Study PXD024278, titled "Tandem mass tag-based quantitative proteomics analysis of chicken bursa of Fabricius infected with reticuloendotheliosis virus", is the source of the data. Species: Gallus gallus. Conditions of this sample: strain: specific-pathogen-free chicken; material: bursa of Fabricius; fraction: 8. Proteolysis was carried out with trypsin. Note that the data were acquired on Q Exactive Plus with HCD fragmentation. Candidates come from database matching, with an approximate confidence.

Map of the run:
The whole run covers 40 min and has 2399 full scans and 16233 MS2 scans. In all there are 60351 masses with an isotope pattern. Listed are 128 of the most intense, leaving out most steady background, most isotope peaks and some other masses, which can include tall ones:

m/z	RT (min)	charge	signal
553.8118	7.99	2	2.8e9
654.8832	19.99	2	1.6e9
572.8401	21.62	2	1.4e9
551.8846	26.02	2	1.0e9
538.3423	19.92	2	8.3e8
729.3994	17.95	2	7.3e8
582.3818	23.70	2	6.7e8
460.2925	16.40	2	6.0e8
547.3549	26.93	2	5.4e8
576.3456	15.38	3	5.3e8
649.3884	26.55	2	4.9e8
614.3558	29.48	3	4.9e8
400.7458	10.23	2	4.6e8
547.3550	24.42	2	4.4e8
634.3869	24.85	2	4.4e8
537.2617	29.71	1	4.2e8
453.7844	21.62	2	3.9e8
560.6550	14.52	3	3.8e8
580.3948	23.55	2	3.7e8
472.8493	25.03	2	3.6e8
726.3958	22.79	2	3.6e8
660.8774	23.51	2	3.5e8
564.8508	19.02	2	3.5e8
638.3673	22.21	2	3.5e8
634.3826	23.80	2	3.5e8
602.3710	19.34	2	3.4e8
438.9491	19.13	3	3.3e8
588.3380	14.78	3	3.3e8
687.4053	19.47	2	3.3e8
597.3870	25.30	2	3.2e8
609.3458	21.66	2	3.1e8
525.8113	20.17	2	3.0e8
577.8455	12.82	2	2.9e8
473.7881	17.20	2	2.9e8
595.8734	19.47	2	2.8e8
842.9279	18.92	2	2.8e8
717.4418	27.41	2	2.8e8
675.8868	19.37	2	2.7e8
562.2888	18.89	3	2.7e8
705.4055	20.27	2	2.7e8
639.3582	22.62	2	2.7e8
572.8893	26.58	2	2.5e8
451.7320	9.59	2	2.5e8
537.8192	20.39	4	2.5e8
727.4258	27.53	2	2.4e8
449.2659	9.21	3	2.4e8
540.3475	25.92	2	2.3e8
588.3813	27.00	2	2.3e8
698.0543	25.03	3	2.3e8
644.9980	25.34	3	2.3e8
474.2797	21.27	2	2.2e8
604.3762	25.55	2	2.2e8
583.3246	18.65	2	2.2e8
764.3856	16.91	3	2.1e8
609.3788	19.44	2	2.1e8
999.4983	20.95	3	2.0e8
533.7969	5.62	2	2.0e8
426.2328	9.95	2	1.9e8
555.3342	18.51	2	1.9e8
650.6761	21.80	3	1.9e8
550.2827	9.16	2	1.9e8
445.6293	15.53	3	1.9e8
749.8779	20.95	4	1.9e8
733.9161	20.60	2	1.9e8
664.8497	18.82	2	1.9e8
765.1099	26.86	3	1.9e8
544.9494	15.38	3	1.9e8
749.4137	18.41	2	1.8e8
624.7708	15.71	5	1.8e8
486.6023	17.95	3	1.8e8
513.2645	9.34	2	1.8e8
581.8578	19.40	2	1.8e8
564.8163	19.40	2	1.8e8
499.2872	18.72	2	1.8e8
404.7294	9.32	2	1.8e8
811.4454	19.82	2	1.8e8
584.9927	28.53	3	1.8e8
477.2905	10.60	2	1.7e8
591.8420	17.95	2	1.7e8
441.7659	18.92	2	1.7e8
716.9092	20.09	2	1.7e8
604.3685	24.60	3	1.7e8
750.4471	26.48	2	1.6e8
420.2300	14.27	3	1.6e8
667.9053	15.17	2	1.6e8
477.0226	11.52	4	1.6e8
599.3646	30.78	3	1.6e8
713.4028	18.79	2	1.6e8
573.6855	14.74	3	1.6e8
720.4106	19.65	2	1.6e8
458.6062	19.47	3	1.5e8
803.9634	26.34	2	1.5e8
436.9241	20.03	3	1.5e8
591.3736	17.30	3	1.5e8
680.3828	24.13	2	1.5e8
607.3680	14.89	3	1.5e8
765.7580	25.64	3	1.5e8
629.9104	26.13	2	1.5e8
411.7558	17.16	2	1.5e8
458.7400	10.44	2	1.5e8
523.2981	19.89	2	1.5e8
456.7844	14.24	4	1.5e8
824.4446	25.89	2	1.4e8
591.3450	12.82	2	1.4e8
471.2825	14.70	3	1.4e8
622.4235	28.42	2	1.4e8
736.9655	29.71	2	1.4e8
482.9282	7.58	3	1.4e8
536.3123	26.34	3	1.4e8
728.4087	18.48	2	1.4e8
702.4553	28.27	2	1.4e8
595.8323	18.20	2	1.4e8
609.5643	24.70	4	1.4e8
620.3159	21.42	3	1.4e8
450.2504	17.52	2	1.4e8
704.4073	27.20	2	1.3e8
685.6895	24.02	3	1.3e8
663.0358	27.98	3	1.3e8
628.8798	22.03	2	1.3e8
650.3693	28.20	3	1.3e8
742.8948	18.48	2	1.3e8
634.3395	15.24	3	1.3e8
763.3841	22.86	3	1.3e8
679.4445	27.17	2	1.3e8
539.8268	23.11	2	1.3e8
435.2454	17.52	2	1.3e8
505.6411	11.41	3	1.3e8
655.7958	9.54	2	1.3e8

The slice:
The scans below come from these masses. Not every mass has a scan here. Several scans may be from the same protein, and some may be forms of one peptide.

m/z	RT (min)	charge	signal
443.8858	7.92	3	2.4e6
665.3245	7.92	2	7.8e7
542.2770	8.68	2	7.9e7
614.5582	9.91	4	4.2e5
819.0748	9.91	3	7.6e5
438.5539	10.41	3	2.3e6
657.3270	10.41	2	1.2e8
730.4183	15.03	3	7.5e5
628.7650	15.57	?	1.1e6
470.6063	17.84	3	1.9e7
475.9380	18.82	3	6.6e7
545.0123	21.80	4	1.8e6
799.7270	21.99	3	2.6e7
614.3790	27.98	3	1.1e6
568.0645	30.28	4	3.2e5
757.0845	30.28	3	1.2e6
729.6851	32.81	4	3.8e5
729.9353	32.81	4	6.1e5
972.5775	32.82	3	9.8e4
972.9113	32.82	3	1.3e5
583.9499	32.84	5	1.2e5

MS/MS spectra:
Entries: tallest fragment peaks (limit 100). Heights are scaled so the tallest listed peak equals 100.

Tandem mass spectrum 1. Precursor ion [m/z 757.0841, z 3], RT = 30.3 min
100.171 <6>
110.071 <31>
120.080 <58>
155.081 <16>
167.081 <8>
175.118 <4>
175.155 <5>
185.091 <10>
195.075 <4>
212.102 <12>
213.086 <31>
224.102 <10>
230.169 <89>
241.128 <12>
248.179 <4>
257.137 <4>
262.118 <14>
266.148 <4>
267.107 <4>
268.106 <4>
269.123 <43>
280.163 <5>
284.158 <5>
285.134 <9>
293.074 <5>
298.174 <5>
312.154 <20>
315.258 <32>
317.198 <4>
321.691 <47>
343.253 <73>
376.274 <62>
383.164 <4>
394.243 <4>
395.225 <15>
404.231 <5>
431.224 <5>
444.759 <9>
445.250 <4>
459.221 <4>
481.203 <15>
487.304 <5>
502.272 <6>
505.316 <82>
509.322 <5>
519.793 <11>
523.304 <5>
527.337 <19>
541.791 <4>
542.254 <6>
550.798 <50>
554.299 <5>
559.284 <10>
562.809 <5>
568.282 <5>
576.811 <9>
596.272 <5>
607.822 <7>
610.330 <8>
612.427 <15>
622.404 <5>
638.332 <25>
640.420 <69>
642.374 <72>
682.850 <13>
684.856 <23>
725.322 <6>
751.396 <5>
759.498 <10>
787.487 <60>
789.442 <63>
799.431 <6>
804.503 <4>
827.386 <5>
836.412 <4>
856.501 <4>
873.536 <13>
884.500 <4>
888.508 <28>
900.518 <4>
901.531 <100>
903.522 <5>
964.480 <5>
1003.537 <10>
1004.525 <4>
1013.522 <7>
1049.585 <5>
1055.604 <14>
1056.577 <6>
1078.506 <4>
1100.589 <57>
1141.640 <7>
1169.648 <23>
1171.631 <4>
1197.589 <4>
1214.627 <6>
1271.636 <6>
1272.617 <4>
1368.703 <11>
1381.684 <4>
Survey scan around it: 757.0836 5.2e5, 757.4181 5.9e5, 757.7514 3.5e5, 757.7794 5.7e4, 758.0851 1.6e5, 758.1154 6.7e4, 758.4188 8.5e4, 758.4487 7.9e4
Explained peaks:
b6: 901.531
cleaved tag: 230.169
y2: 505.316
b1: 343.253
y3: 642.374
b4: 640.420
y4: 789.442
y1: 376.274
b5: 787.487
imm F: 120.080
y7: 1100.589
y7²⁺: 550.798
y3²⁺: 321.691
int NPG: 269.123
a1: 315.258
imm H: 110.071
int PD: 213.086
y5: 888.508
b9: 1169.648
y10²⁺: 684.856
int PDV: 312.154
b3: 527.337
int PG: 155.081
a4: 612.427
y4²⁺: 395.225
int PGNPD: 481.203
b8: 1055.604
int FN: 262.118
a6: 873.536
int NP: 212.102
y10: 1368.703
a5: 759.498
int PSLFN: 559.284
int PS: 185.091
y6: 1003.537
int FH: 285.134
y5²⁺: 444.759
int PS-H2O: 167.081
y8²⁺: 607.822
int PDVFHE: 725.322
y8: 1214.627
y6²⁺: 502.272
int PSL: 298.174
y2-H2O: 487.304
b4-H2O: 622.404
b3-H2O: 509.322
int PSL-H2O: 280.163
int NPGN: 383.164
y7-H2O²⁺: 541.791
int FH-CO: 257.137
int HE: 267.107
b6-NH3: 884.500
int PDVF: 459.221
Peptide call: (tmt)-LPSLFNPGNPDVFHEK(tmt)
Probability: 99%
Source protein: Conserved oligomeric Golgi complex subunit 2 (COG2, A0A8V0XVQ4)

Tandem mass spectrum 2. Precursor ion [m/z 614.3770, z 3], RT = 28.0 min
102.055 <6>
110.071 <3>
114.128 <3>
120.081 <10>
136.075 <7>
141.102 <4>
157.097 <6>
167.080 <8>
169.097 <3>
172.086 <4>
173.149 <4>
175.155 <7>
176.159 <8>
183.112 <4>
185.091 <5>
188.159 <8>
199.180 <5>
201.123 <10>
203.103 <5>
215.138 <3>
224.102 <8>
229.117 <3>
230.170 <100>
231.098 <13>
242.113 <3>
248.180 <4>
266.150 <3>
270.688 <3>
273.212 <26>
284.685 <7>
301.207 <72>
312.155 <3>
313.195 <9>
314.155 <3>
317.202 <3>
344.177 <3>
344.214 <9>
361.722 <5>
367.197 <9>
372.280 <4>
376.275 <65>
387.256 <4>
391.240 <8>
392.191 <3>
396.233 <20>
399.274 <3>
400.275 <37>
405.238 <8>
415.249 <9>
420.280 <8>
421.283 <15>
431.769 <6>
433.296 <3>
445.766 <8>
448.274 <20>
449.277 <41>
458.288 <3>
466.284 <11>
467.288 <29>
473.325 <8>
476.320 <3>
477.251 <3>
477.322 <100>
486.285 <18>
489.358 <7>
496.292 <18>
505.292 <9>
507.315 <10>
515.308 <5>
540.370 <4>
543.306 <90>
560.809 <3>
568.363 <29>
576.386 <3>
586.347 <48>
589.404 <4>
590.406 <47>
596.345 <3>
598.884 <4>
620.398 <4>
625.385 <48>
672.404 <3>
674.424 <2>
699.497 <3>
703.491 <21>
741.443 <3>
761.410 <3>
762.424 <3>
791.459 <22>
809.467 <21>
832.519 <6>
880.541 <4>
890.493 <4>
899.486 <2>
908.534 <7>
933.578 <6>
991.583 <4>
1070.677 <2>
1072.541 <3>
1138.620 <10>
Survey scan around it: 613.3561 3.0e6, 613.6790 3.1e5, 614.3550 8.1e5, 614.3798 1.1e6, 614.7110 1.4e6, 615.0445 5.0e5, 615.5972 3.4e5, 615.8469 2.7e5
Explained peaks: none made
Peptide call: none found

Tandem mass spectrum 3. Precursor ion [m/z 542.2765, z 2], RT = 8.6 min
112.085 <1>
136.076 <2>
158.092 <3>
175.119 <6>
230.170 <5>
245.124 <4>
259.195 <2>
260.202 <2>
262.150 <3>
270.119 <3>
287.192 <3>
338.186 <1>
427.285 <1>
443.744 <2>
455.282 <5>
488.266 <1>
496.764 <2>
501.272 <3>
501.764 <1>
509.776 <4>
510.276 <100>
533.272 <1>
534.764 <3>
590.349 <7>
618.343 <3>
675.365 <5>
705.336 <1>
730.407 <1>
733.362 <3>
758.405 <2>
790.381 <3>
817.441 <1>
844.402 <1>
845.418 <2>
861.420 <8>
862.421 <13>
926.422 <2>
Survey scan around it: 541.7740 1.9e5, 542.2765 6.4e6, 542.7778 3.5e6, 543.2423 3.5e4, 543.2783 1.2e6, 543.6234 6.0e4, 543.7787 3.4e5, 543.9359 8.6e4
Explained peaks:
p-CH4SO²⁺: 510.276
a4: 590.349
y1: 175.119
cleaved tag: 230.170
b5: 675.365
b3: 455.282
y2-NH3: 245.124
b4: 618.343
y1-NH3: 158.092
b1: 287.192
y2: 262.150
y7-CH4SO: 733.362
b6-CH4SO: 758.405
imm Y: 136.076
a1: 259.195
imm R-NH3: 112.085
p-H2O²⁺: 533.272
a3: 427.285
Peptide call: (tmt)-GPAYGM(ox)SR
Probability: 99%
Source protein: Transgelin (TAGLN, P19966)

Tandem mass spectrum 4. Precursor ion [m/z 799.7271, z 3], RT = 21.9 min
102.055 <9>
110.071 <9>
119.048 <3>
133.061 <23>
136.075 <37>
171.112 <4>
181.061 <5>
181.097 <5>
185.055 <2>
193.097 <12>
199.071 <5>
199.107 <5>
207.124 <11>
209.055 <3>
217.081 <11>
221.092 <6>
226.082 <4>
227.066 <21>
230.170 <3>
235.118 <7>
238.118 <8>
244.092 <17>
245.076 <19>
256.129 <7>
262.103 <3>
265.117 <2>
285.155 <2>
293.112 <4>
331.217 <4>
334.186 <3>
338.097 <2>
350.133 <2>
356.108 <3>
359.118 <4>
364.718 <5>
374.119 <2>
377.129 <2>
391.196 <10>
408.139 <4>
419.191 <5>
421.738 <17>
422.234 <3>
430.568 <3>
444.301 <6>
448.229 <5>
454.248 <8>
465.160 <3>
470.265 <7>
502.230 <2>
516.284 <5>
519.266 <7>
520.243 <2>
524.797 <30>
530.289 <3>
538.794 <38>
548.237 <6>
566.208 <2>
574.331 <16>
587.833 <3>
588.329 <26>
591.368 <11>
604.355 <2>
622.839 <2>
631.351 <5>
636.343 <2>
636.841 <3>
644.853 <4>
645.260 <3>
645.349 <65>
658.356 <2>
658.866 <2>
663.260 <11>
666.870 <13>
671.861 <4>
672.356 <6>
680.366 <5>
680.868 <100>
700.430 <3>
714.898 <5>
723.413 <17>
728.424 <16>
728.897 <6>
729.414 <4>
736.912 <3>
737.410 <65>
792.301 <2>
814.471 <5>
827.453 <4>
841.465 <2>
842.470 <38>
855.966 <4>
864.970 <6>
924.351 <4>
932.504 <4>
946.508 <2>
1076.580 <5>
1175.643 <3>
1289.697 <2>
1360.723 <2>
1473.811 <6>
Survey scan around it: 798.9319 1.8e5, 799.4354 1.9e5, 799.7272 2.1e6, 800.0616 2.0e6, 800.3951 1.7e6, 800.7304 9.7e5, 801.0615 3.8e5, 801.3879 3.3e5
Explained peaks:
b10²⁺: 680.868
b9²⁺: 645.349
b11²⁺: 737.410
b7²⁺: 538.794
b5: 842.470
imm Y: 136.075
b8²⁺: 588.329
y1: 133.061
y2-NH3: 245.076
b5²⁺: 421.738
y2-H2O: 244.092
b4: 728.424
int GY-CO: 193.097
int PTGYED: 663.260
b3: 591.368
int PH-CO: 207.124
imm E: 102.055
imm H: 110.071
int PTG-H2O: 238.118
int PHVNA: 519.266
b6²⁺: 470.265
int PH: 235.118
int PTG: 256.129
int GY: 221.092
b14²⁺: 864.970
int PTGYE: 548.237
b10-NH3²⁺: 672.356
b11: 1473.811
b2: 444.301
b11-NH3²⁺: 728.897
int PT: 199.107
int PTGY: 419.191
a5: 814.471
b7: 1076.580
int NPHV: 448.229
int PT-H2O: 181.097
b4²⁺: 364.718
b13-H2O²⁺: 827.453
y8: 924.351
b10-H2O²⁺: 671.861
int YE: 293.112
b1: 331.217
int PT-CO: 171.112
int YED: 408.139
y3-H2O: 359.118
b14-H2O²⁺: 855.966
cleaved tag: 230.170
b9-NH3²⁺: 636.841
y2: 262.103
b8: 1175.643
a4: 700.430
int GYED: 465.160
int PHV: 334.186
int EDE-H2O: 356.108
int YE-CO: 265.117
int VNA: 285.155
y3: 377.129
b10: 1360.723
b9-H2O²⁺: 636.343
int GYE: 350.133
b9: 1289.697
b15²⁺: 946.508
int EDE: 374.119
Peptide call: (tmt)-TLFHNPHVNALPTGYEDEN
Probability: 99%
Source protein: Cytochrome c oxidase subunit (COX6A1, A0A8V0ZC01)

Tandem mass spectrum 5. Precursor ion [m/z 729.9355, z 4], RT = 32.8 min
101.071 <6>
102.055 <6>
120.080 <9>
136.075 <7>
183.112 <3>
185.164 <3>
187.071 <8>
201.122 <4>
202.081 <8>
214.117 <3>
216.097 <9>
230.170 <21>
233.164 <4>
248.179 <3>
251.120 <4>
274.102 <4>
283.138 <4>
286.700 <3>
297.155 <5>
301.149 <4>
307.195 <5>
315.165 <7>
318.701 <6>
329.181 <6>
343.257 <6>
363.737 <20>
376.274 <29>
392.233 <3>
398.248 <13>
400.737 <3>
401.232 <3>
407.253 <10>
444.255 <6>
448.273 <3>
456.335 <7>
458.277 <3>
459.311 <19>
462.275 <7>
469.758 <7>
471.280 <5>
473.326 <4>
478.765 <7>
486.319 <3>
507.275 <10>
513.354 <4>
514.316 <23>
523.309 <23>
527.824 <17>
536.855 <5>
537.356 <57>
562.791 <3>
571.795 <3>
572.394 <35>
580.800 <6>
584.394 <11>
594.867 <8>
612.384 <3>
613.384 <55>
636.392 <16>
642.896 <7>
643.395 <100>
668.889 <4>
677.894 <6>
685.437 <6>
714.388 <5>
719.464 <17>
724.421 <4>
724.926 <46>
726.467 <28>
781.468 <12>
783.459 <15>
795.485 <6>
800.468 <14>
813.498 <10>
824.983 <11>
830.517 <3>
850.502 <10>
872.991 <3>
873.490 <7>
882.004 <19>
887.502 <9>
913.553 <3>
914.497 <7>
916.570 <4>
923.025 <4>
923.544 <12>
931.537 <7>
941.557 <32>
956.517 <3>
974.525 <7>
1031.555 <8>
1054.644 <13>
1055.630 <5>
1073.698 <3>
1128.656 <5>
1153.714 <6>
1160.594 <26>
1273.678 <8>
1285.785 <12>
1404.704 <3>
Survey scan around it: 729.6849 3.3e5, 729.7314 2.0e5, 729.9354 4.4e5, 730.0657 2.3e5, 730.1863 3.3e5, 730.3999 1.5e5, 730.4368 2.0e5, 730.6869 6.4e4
Explained peaks:
y8²⁺: 643.395
y6²⁺: 537.356
b4: 613.384
y9²⁺: 724.926
y3: 572.394
b7: 941.557
y1: 376.274
b5: 726.467
b3: 514.316
cleaved tag: 230.170
y12²⁺: 882.004
b8: 1054.644
y8: 1285.785
y10²⁺: 781.468
b7-H2O: 923.544
y11²⁺: 824.983
b6: 813.498
int SQ: 216.097
int NS: 202.081
y7²⁺: 594.867
imm Y: 136.075
int NSL: 315.165
y12-NH3²⁺: 873.490
y13²⁺: 931.537
b6-H2O: 795.485
imm Q: 101.071
int LSQ: 329.181
b9: 1153.714
int NSL-H2O: 297.155
int VNS-H2O: 283.138
y13-NH3²⁺: 923.025
int LS: 201.122
int VNS: 301.149
y3²⁺: 286.700
a3: 486.319
int LS-H2O: 183.112
b2: 401.232
y6: 1073.698
int VN: 214.117
y12-H2O²⁺: 872.991
Peptide call: (tmt)-NGIVLSQLVNSLYPDGSK(tmt)PVK(tmt) selected as M+1
Probability: 99%
Source protein: Transgelin (TAGLN, P19966)

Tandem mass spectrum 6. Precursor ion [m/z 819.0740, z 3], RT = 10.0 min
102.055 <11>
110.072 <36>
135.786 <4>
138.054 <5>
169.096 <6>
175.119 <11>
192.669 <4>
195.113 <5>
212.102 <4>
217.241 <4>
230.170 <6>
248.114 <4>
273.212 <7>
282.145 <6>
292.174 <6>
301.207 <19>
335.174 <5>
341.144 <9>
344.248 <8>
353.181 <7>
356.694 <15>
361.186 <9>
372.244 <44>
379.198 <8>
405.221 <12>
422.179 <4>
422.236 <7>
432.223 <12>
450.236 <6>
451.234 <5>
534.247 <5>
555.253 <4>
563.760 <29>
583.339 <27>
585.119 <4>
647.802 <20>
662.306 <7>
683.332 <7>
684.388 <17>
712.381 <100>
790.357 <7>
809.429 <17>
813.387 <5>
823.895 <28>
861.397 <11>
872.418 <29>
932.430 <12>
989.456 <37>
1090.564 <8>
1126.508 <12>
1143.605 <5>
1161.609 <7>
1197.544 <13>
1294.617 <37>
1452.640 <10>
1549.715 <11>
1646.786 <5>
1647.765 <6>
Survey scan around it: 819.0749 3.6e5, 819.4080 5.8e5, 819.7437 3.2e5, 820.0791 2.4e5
Explained peaks:
b5: 712.381
b2: 372.244
y9: 989.456
y12: 1294.617
imm H: 110.072
y10²⁺: 563.760
y17²⁺: 872.418
y16²⁺: 823.895
b4: 583.339
y12²⁺: 647.802
b1: 301.207
a5: 684.388
b6: 809.429
y11: 1197.544
y8: 932.430
y10: 1126.508
y7: 861.397
imm E: 102.055
y15: 1549.715
y1: 175.119
int PNE: 341.144
b9: 1090.564
int PPPS: 379.198
a2: 344.248
y6: 790.357
b10: 1161.609
y5: 662.306
a1: 273.212
y13²⁺: 683.332
int PPSA: 353.181
int AP: 169.096
cleaved tag: 230.170
int PPS: 282.145
int PPPSA: 450.236
y4: 534.247
y16: 1646.786
p-NH3³⁺: 813.387
b10-H2O: 1143.605
int PP: 195.113
int PN: 212.102
y10-NH3²⁺: 555.253
Peptide call: (tmt)-AAPNEPPPSAPAHGAAQQC(cam)AQR
Probability: 99%
Source protein: Macrophage stimulating 1 (hepatocyte growth factor-like) (MST1, A0A8V1A3H9)

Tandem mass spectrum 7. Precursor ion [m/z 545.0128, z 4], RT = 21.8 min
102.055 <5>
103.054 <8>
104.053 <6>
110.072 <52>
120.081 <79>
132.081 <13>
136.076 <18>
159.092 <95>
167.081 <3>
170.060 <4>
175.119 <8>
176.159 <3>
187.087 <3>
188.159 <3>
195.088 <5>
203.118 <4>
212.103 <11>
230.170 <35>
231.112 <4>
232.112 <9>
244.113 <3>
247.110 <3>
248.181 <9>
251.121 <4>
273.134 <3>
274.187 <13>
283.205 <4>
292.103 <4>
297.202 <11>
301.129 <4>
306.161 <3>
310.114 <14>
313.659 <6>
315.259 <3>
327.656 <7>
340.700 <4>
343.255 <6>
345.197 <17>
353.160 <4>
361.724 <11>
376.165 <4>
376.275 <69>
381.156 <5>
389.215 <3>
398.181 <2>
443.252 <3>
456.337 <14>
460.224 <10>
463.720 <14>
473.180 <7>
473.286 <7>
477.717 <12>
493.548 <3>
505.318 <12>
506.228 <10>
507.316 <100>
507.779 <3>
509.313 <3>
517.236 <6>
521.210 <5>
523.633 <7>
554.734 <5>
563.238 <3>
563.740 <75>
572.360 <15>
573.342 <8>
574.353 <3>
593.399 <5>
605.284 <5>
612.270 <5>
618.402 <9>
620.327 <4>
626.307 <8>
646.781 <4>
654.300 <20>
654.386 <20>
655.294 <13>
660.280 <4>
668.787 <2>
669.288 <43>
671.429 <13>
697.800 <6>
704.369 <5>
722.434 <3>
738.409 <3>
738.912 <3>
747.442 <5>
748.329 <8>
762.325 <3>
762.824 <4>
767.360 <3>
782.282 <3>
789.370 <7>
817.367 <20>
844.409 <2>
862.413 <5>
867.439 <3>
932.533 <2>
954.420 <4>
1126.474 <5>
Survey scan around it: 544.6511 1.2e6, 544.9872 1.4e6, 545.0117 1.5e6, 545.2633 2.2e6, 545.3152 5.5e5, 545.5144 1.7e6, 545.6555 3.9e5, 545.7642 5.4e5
Explained peaks:
y2: 507.316
imm W: 159.092
imm F: 120.081
b8²⁺: 563.740
y1: 376.275
imm H: 110.072
b10²⁺: 669.288
cleaved tag: 230.170
b4: 654.300
y3: 654.386
b5: 817.367
imm Y: 136.076
b1: 345.197
int DGH: 310.114
b6²⁺: 477.717
int PN: 212.103
b7²⁺: 506.228
b2: 460.224
a4: 626.307
a5: 789.370
b4²⁺: 327.656
int DGHY: 473.180
imm M: 104.053
b8-H2O²⁺: 554.734
b8: 1126.474
int GH: 195.088
b9²⁺: 612.270
b6: 954.420
b8³⁺: 376.165
b10-H2O²⁺: 660.280
b11²⁺ isotope: 762.824
int HY: 301.129
int HY-CO: 273.134
b11²⁺: 762.325
int PNW: 398.181
Peptide call: (tmt)-N(deam)DGHYHGDPNWFMK(tmt)
Probability: 99%
Source protein: Transgelin (TAGLN, P19966)

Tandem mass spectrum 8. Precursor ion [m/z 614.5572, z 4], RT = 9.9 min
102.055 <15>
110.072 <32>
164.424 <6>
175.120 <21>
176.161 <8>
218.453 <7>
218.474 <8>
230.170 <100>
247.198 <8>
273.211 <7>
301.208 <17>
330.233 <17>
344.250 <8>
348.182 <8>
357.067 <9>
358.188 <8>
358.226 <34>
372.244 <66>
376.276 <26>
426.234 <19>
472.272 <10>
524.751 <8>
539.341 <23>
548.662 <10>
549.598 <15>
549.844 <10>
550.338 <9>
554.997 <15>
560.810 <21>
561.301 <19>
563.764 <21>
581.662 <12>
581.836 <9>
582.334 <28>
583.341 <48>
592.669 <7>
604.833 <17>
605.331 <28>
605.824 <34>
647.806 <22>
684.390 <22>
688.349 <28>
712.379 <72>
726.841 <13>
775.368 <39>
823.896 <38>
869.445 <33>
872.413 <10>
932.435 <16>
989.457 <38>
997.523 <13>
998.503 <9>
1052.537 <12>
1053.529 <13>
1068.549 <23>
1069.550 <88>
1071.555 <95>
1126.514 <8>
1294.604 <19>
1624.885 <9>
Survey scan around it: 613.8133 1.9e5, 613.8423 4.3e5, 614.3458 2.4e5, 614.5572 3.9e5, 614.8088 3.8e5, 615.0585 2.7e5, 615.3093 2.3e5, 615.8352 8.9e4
The same neutral mass as scan 6, at another charge and at about the same time. The peaks in common include scan 6's y8, y9, y10, y10²⁺, y12, y12²⁺, y16²⁺ and y17²⁺.
Explained peaks:
cleaved tag: 230.170
b5: 712.379
b2: 372.244
b4: 583.341
y15²⁺: 775.368
y16²⁺: 823.896
y9: 989.457
imm H: 110.072
a5: 684.390
y12²⁺: 647.806
y1: 175.120
y10²⁺: 563.764
y12: 1294.604
b1: 301.208
y8: 932.435
imm E: 102.055
y16³⁺: 549.598
y14²⁺: 726.841
y17²⁺: 872.413
y10: 1126.514
a2: 344.250
a1: 273.211
Peptide call: (tmt)-AAPNEPPPSAPAHGAAQQC(cam)AQR
Probability: 99%
Source protein: Macrophage stimulating 1 (hepatocyte growth factor-like) (MST1, A0A8V1A3H9)

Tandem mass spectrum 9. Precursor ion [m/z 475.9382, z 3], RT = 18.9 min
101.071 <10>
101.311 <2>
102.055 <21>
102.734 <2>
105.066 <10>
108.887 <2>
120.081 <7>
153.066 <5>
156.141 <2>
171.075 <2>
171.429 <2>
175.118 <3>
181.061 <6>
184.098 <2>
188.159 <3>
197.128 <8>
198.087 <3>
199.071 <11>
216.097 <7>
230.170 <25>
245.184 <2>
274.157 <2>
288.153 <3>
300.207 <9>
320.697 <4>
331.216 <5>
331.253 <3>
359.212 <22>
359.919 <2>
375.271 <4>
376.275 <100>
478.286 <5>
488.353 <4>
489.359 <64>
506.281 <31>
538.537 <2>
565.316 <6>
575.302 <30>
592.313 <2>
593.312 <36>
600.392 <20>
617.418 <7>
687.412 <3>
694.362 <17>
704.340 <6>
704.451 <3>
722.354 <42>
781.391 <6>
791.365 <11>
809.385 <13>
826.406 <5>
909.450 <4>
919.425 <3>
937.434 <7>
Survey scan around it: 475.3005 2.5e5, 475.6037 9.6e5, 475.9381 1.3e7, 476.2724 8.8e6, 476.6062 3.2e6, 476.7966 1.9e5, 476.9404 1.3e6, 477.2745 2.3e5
Explained peaks:
y1: 376.275
y2: 489.359
b4: 722.354
b3: 593.312
b2: 506.281
b3-H2O: 575.302
cleaved tag: 230.170
b1: 359.212
imm E: 102.055
y3-NH3: 600.392
a4: 694.362
b5: 809.385
imm Q: 101.071
y3: 617.418
int SQ: 216.097
imm F: 120.081
a3: 565.316
a5: 781.391
b4-H2O: 704.340
a2: 478.286
a1: 331.216
y4: 704.451
int SQ-H2O: 198.087
y2²⁺: 245.184
Peptide call: (tmt)-EFSESQLK(tmt)
Probability: 99%
Source protein: Transgelin (TAGLN, P19966)

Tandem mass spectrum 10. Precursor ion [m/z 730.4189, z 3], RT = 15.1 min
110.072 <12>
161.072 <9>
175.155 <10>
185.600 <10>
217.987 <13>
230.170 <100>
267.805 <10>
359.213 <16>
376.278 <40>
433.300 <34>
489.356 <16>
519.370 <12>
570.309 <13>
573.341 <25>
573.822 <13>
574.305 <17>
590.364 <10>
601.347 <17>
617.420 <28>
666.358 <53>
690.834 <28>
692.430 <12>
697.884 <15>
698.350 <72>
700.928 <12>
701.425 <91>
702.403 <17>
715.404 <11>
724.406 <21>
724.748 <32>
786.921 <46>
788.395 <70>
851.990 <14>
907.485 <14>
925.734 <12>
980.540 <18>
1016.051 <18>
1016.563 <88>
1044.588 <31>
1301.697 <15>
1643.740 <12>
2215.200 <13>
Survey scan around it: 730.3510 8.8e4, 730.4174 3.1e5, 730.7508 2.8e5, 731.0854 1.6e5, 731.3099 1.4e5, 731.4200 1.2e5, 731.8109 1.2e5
Explained peaks:
cleaved tag: 230.170
y8²⁺: 701.425
b5: 788.395
b10²⁺: 786.921
y1: 376.278
p-NH3³⁺: 724.748
y7: 1044.588
y3: 617.420
b6²⁺: 573.341
p-H2O³⁺: 724.406
b3: 574.305
b1: 359.213
y2: 489.356
b12²⁺: 907.485
y11²⁺: 851.990
y8-H2O²⁺: 692.430
Peptide call: (tmt)-EQSVDK(tmt)PSQDQLK(tmt)
Probability: 95%
Source protein: Protein Mdm4 (MDM4, A0A8V1A318)

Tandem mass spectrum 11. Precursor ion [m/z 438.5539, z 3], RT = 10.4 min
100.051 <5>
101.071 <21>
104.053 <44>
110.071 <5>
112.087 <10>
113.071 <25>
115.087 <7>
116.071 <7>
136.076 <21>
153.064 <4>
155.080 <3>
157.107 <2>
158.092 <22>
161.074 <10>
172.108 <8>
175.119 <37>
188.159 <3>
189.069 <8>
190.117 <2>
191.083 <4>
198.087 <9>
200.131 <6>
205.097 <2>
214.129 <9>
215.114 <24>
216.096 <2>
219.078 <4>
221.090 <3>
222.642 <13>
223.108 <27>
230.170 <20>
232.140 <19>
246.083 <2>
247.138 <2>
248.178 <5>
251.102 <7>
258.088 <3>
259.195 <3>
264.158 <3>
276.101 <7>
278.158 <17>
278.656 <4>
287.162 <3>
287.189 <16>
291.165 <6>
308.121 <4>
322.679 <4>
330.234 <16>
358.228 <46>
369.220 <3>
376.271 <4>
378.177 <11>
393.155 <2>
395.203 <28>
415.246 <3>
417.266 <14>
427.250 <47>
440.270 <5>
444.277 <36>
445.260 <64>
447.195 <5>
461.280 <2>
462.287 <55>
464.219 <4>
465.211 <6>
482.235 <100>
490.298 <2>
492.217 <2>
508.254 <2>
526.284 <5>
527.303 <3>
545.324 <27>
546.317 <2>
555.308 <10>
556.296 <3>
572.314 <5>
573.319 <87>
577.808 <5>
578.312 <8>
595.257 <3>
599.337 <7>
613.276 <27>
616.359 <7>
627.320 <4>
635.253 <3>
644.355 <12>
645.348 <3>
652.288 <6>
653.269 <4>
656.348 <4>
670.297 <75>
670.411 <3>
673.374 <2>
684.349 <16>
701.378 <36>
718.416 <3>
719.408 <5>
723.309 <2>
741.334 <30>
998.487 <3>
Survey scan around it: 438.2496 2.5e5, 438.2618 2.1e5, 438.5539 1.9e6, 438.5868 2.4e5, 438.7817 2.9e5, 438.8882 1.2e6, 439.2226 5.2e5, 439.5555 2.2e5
Explained peaks:
y4: 482.235
b4: 573.319
y6: 670.297
b3: 445.260
b3-H2O: 427.250
b2: 358.228
imm M: 104.053
y1: 175.119
b6: 701.378
y7: 741.334
y3: 395.203
a4: 545.324
y5: 613.276
int SY-CO: 223.108
y2-NH3: 215.114
y1-NH3: 158.092
imm Q: 101.071
imm Y: 136.076
cleaved tag: 230.170
y2: 232.140
b6-NH3: 684.349
a2: 330.234
b1: 287.189
a3: 417.266
b5: 644.355
y3-NH3: 378.177
imm R-NH3: 112.087
int GM-CO: 161.074
b4-H2O: 555.308
int SQ-H2O: 198.087
y2-H2O: 214.129
int GM: 189.069
a5: 616.359
int GMS: 276.101
int SY: 251.102
y6-H2O: 652.288
y4-NH3: 465.211
y6-NH3: 653.269
int MS: 219.078
int MS-CO: 191.083
int SYG: 308.121
int GMS-H2O: 258.088
a1: 259.195
int YG: 221.090
b4-NH3: 556.296
int SQ: 216.096
y1-H2O: 157.107
Peptide call: (tmt)-GASQAGMSYGR
Probability: 99%
Source protein: Transgelin (TAGLN, P19966)

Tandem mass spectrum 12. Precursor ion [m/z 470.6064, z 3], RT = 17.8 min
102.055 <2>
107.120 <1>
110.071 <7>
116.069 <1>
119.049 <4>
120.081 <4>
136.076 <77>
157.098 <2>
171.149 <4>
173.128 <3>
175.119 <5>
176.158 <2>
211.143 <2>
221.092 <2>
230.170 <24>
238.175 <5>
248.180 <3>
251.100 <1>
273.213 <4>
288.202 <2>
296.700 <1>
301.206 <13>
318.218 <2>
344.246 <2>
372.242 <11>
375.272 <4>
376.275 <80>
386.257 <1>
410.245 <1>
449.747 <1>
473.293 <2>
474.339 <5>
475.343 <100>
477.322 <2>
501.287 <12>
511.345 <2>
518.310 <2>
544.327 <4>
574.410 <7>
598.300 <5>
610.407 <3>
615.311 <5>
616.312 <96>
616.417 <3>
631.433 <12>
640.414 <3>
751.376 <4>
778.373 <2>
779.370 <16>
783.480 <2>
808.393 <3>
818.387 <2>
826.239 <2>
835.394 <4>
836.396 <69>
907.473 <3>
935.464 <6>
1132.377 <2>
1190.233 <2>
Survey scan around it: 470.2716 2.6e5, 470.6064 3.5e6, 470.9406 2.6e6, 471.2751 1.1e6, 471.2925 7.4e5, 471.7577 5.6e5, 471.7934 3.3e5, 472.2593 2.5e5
Explained peaks:
y2: 475.343
b4: 616.312
y1: 376.275
imm Y: 136.076
b6: 836.396
cleaved tag: 230.170
b5: 779.370
b1: 301.206
y4: 631.433
b3: 501.287
b2: 372.242
y3: 574.410
b7: 935.464
y2²⁺: 238.175
b4-H2O: 598.300
a5: 751.376
a1: 273.213
a7: 907.473
a2: 344.246
imm E: 102.055
b6-H2O: 818.387
a3: 473.293
int GV: 157.098
int YG: 221.092
Peptide call: (tmt)-AAEDYGVVK(tmt)
Probability: 99%
Source protein: Transgelin (TAGLN, P19966)

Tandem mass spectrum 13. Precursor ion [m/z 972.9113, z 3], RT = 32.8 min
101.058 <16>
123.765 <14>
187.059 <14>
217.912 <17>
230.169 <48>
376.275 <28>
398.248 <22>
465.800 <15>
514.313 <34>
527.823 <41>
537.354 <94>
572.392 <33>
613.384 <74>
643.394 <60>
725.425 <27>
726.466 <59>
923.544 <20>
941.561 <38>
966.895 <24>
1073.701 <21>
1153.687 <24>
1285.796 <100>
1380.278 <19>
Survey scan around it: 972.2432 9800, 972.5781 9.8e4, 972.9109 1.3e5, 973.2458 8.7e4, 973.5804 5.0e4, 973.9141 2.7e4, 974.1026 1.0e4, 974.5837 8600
Explained peaks:
y6²⁺: 537.354
b4: 613.384
y8²⁺: 643.394
b5: 726.466
cleaved tag: 230.169
b7: 941.561
b3: 514.313
y3: 572.392
y1: 376.275
p-NH3³⁺: 966.895
y6: 1073.701
b7-H2O: 923.544
Peptide call: (tmt)-NGIVLSQLVNSLYPDGSK(tmt)PVK(tmt) selected as M+1
Probability: 90%
Source protein: Transgelin (TAGLN, P19966)

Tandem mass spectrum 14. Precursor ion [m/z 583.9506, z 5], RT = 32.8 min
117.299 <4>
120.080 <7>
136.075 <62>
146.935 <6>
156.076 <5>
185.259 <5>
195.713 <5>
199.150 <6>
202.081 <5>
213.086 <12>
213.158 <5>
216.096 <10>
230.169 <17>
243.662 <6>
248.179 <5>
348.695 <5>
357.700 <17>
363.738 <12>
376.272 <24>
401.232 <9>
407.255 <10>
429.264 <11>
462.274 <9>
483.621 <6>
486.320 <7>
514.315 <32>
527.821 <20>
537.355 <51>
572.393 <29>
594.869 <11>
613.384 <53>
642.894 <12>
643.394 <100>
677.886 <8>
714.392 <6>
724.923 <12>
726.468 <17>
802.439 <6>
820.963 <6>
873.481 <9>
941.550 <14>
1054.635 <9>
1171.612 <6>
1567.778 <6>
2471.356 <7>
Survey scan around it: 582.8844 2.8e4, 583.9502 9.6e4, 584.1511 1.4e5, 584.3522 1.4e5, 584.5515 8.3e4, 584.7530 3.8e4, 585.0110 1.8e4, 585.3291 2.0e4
Explained peaks:
y8²⁺: 643.394
imm Y: 136.075
b4: 613.384
y6²⁺: 537.355
b3: 514.315
y3: 572.393
y1: 376.272
cleaved tag: 230.169
b5: 726.468
b7: 941.550
y9²⁺: 724.923
int PD: 213.086
y8³⁺: 429.264
y7²⁺: 594.869
int SQ: 216.096
b8: 1054.635
b2: 401.232
y12-NH3²⁺: 873.481
a3: 486.320
int PDGSK(tmt): 714.392
y9³⁺: 483.621
int IV: 213.158
int NS: 202.081
Peptide call: (tmt)-NGIVLSQLVNSLYPDGSK(tmt)PVK(tmt)
Probability: 99%
Source protein: Transgelin (TAGLN, P19966)

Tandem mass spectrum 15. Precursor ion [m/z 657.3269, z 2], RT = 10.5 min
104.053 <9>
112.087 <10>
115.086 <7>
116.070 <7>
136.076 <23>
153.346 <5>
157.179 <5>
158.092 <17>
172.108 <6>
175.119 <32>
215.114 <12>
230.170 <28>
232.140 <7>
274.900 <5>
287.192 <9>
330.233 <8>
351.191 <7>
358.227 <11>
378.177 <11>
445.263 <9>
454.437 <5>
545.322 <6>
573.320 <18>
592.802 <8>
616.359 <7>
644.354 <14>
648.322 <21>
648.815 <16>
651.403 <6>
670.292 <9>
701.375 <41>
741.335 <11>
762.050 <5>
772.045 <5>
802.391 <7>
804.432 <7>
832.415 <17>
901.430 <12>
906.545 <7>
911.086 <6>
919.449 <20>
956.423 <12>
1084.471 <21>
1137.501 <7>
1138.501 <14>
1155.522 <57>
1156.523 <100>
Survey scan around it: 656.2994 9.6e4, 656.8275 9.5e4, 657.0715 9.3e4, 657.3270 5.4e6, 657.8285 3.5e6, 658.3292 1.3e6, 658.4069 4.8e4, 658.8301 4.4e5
Same neutral mass as scan 11, at another charge and at about the same time. Shared peaks include scan 11's b3, b4, b5, b6, y1, y2, y6 and y7.
Explained peaks:
b6: 701.375
y1: 175.119
cleaved tag: 230.170
imm Y: 136.076
p-H2O²⁺: 648.322
b8: 919.449
b4: 573.320
y1-NH3: 158.092
b7: 832.415
p-NH3²⁺: 648.815
b5: 644.354
y2-NH3: 215.114
y9: 956.423
b8-H2O: 901.430
y7: 741.335
y3-NH3: 378.177
b2: 358.227
imm R-NH3: 112.087
b1: 287.192
y6: 670.292
b3: 445.263
imm M: 104.053
a2: 330.233
a5: 616.359
y2: 232.140
a4: 545.322
Peptide call: (tmt)-GASQAGMSYGR
Probability: 99%
Source protein: Transgelin (TAGLN, P19966)

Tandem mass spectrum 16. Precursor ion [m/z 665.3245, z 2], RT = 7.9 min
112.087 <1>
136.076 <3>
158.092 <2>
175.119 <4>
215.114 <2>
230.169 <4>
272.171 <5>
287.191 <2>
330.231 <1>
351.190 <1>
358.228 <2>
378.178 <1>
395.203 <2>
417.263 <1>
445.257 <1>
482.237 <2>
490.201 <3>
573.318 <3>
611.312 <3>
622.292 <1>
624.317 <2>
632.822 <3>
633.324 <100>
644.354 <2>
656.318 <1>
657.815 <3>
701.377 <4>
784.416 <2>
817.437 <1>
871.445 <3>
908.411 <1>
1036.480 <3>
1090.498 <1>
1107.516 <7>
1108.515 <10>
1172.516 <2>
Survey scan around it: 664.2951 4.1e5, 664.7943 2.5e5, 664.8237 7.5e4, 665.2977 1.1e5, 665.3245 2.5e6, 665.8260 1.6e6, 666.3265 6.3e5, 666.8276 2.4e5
Relative to scan 11, the neutral mass is about 15.99 Da heavier. Shared peaks include that scan's b2, b3, b4, b5, b6, y1, y3 and y4.
Explained peaks:
p-CH4SO²⁺: 633.324
cleaved tag: 230.169
b6: 701.377
y1: 175.119
imm Y: 136.076
b4: 573.318
b8-CH4SO: 871.445
b5: 644.354
b2: 358.228
b7-CH4SO: 784.416
y3: 395.203
y4: 482.237
b1: 287.191
y1-NH3: 158.092
y2-NH3: 215.114
imm R-NH3: 112.087
b3: 445.257
y3-NH3: 378.178
a3: 417.263
a2: 330.231
p-H2O²⁺: 656.318
y6-CH4SO: 622.292
Peptide call: (tmt)-GASQAGM(ox)SYGR
Probability: 99%
Source protein: Transgelin (TAGLN, P19966)

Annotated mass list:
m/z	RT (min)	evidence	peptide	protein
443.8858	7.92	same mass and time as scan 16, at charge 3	(tmt)-GASQAGM(ox)SYGR	TAGLN
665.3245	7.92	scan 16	(tmt)-GASQAGM(ox)SYGR	TAGLN
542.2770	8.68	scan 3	(tmt)-GPAYGM(ox)SR	TAGLN
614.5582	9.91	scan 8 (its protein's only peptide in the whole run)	(tmt)-AAPNEPPPSAPAHGAAQQC(cam)AQR	MST1 (rests on one peptide)
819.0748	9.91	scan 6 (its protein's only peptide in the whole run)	(tmt)-AAPNEPPPSAPAHGAAQQC(cam)AQR	MST1 (rests on one peptide)
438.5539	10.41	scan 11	(tmt)-GASQAGMSYGR	TAGLN
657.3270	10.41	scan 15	(tmt)-GASQAGMSYGR	TAGLN
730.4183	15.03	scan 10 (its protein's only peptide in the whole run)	(tmt)-EQSVDK(tmt)PSQDQLK(tmt)	MDM4 (rests on one peptide)
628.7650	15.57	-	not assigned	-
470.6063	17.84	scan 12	(tmt)-AAEDYGVVK(tmt)	TAGLN
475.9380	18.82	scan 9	(tmt)-EFSESQLK(tmt)	TAGLN
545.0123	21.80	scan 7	(tmt)-N(deam)DGHYHGDPNWFMK(tmt)	TAGLN
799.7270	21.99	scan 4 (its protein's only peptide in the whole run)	(tmt)-TLFHNPHVNALPTGYEDEN	COX6A1 (rests on one peptide)
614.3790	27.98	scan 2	not assigned	-
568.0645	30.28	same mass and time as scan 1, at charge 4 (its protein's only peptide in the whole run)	(tmt)-LPSLFNPGNPDVFHEK(tmt)	COG2 (rests on one peptide)
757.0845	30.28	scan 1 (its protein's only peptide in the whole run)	(tmt)-LPSLFNPGNPDVFHEK(tmt)	COG2 (rests on one peptide)
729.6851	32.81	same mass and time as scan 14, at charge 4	(tmt)-NGIVLSQLVNSLYPDGSK(tmt)PVK(tmt)	TAGLN
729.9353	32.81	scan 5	(tmt)-NGIVLSQLVNSLYPDGSK(tmt)PVK(tmt) selected as M+1	TAGLN
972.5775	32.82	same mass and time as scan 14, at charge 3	(tmt)-NGIVLSQLVNSLYPDGSK(tmt)PVK(tmt)	TAGLN
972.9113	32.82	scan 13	(tmt)-NGIVLSQLVNSLYPDGSK(tmt)PVK(tmt) selected as M+1	TAGLN
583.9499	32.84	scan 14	(tmt)-NGIVLSQLVNSLYPDGSK(tmt)PVK(tmt)	TAGLN

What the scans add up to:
- Scans 3, 5, 7, 9, 11, 12, 13, 14, 15 and 16: 6 peptides of Transgelin (TAGLN, P19966). These scans cover residues 5-12, 58-78, 100-108, 141-154, 162-169 and 184-194 of its 200 residues.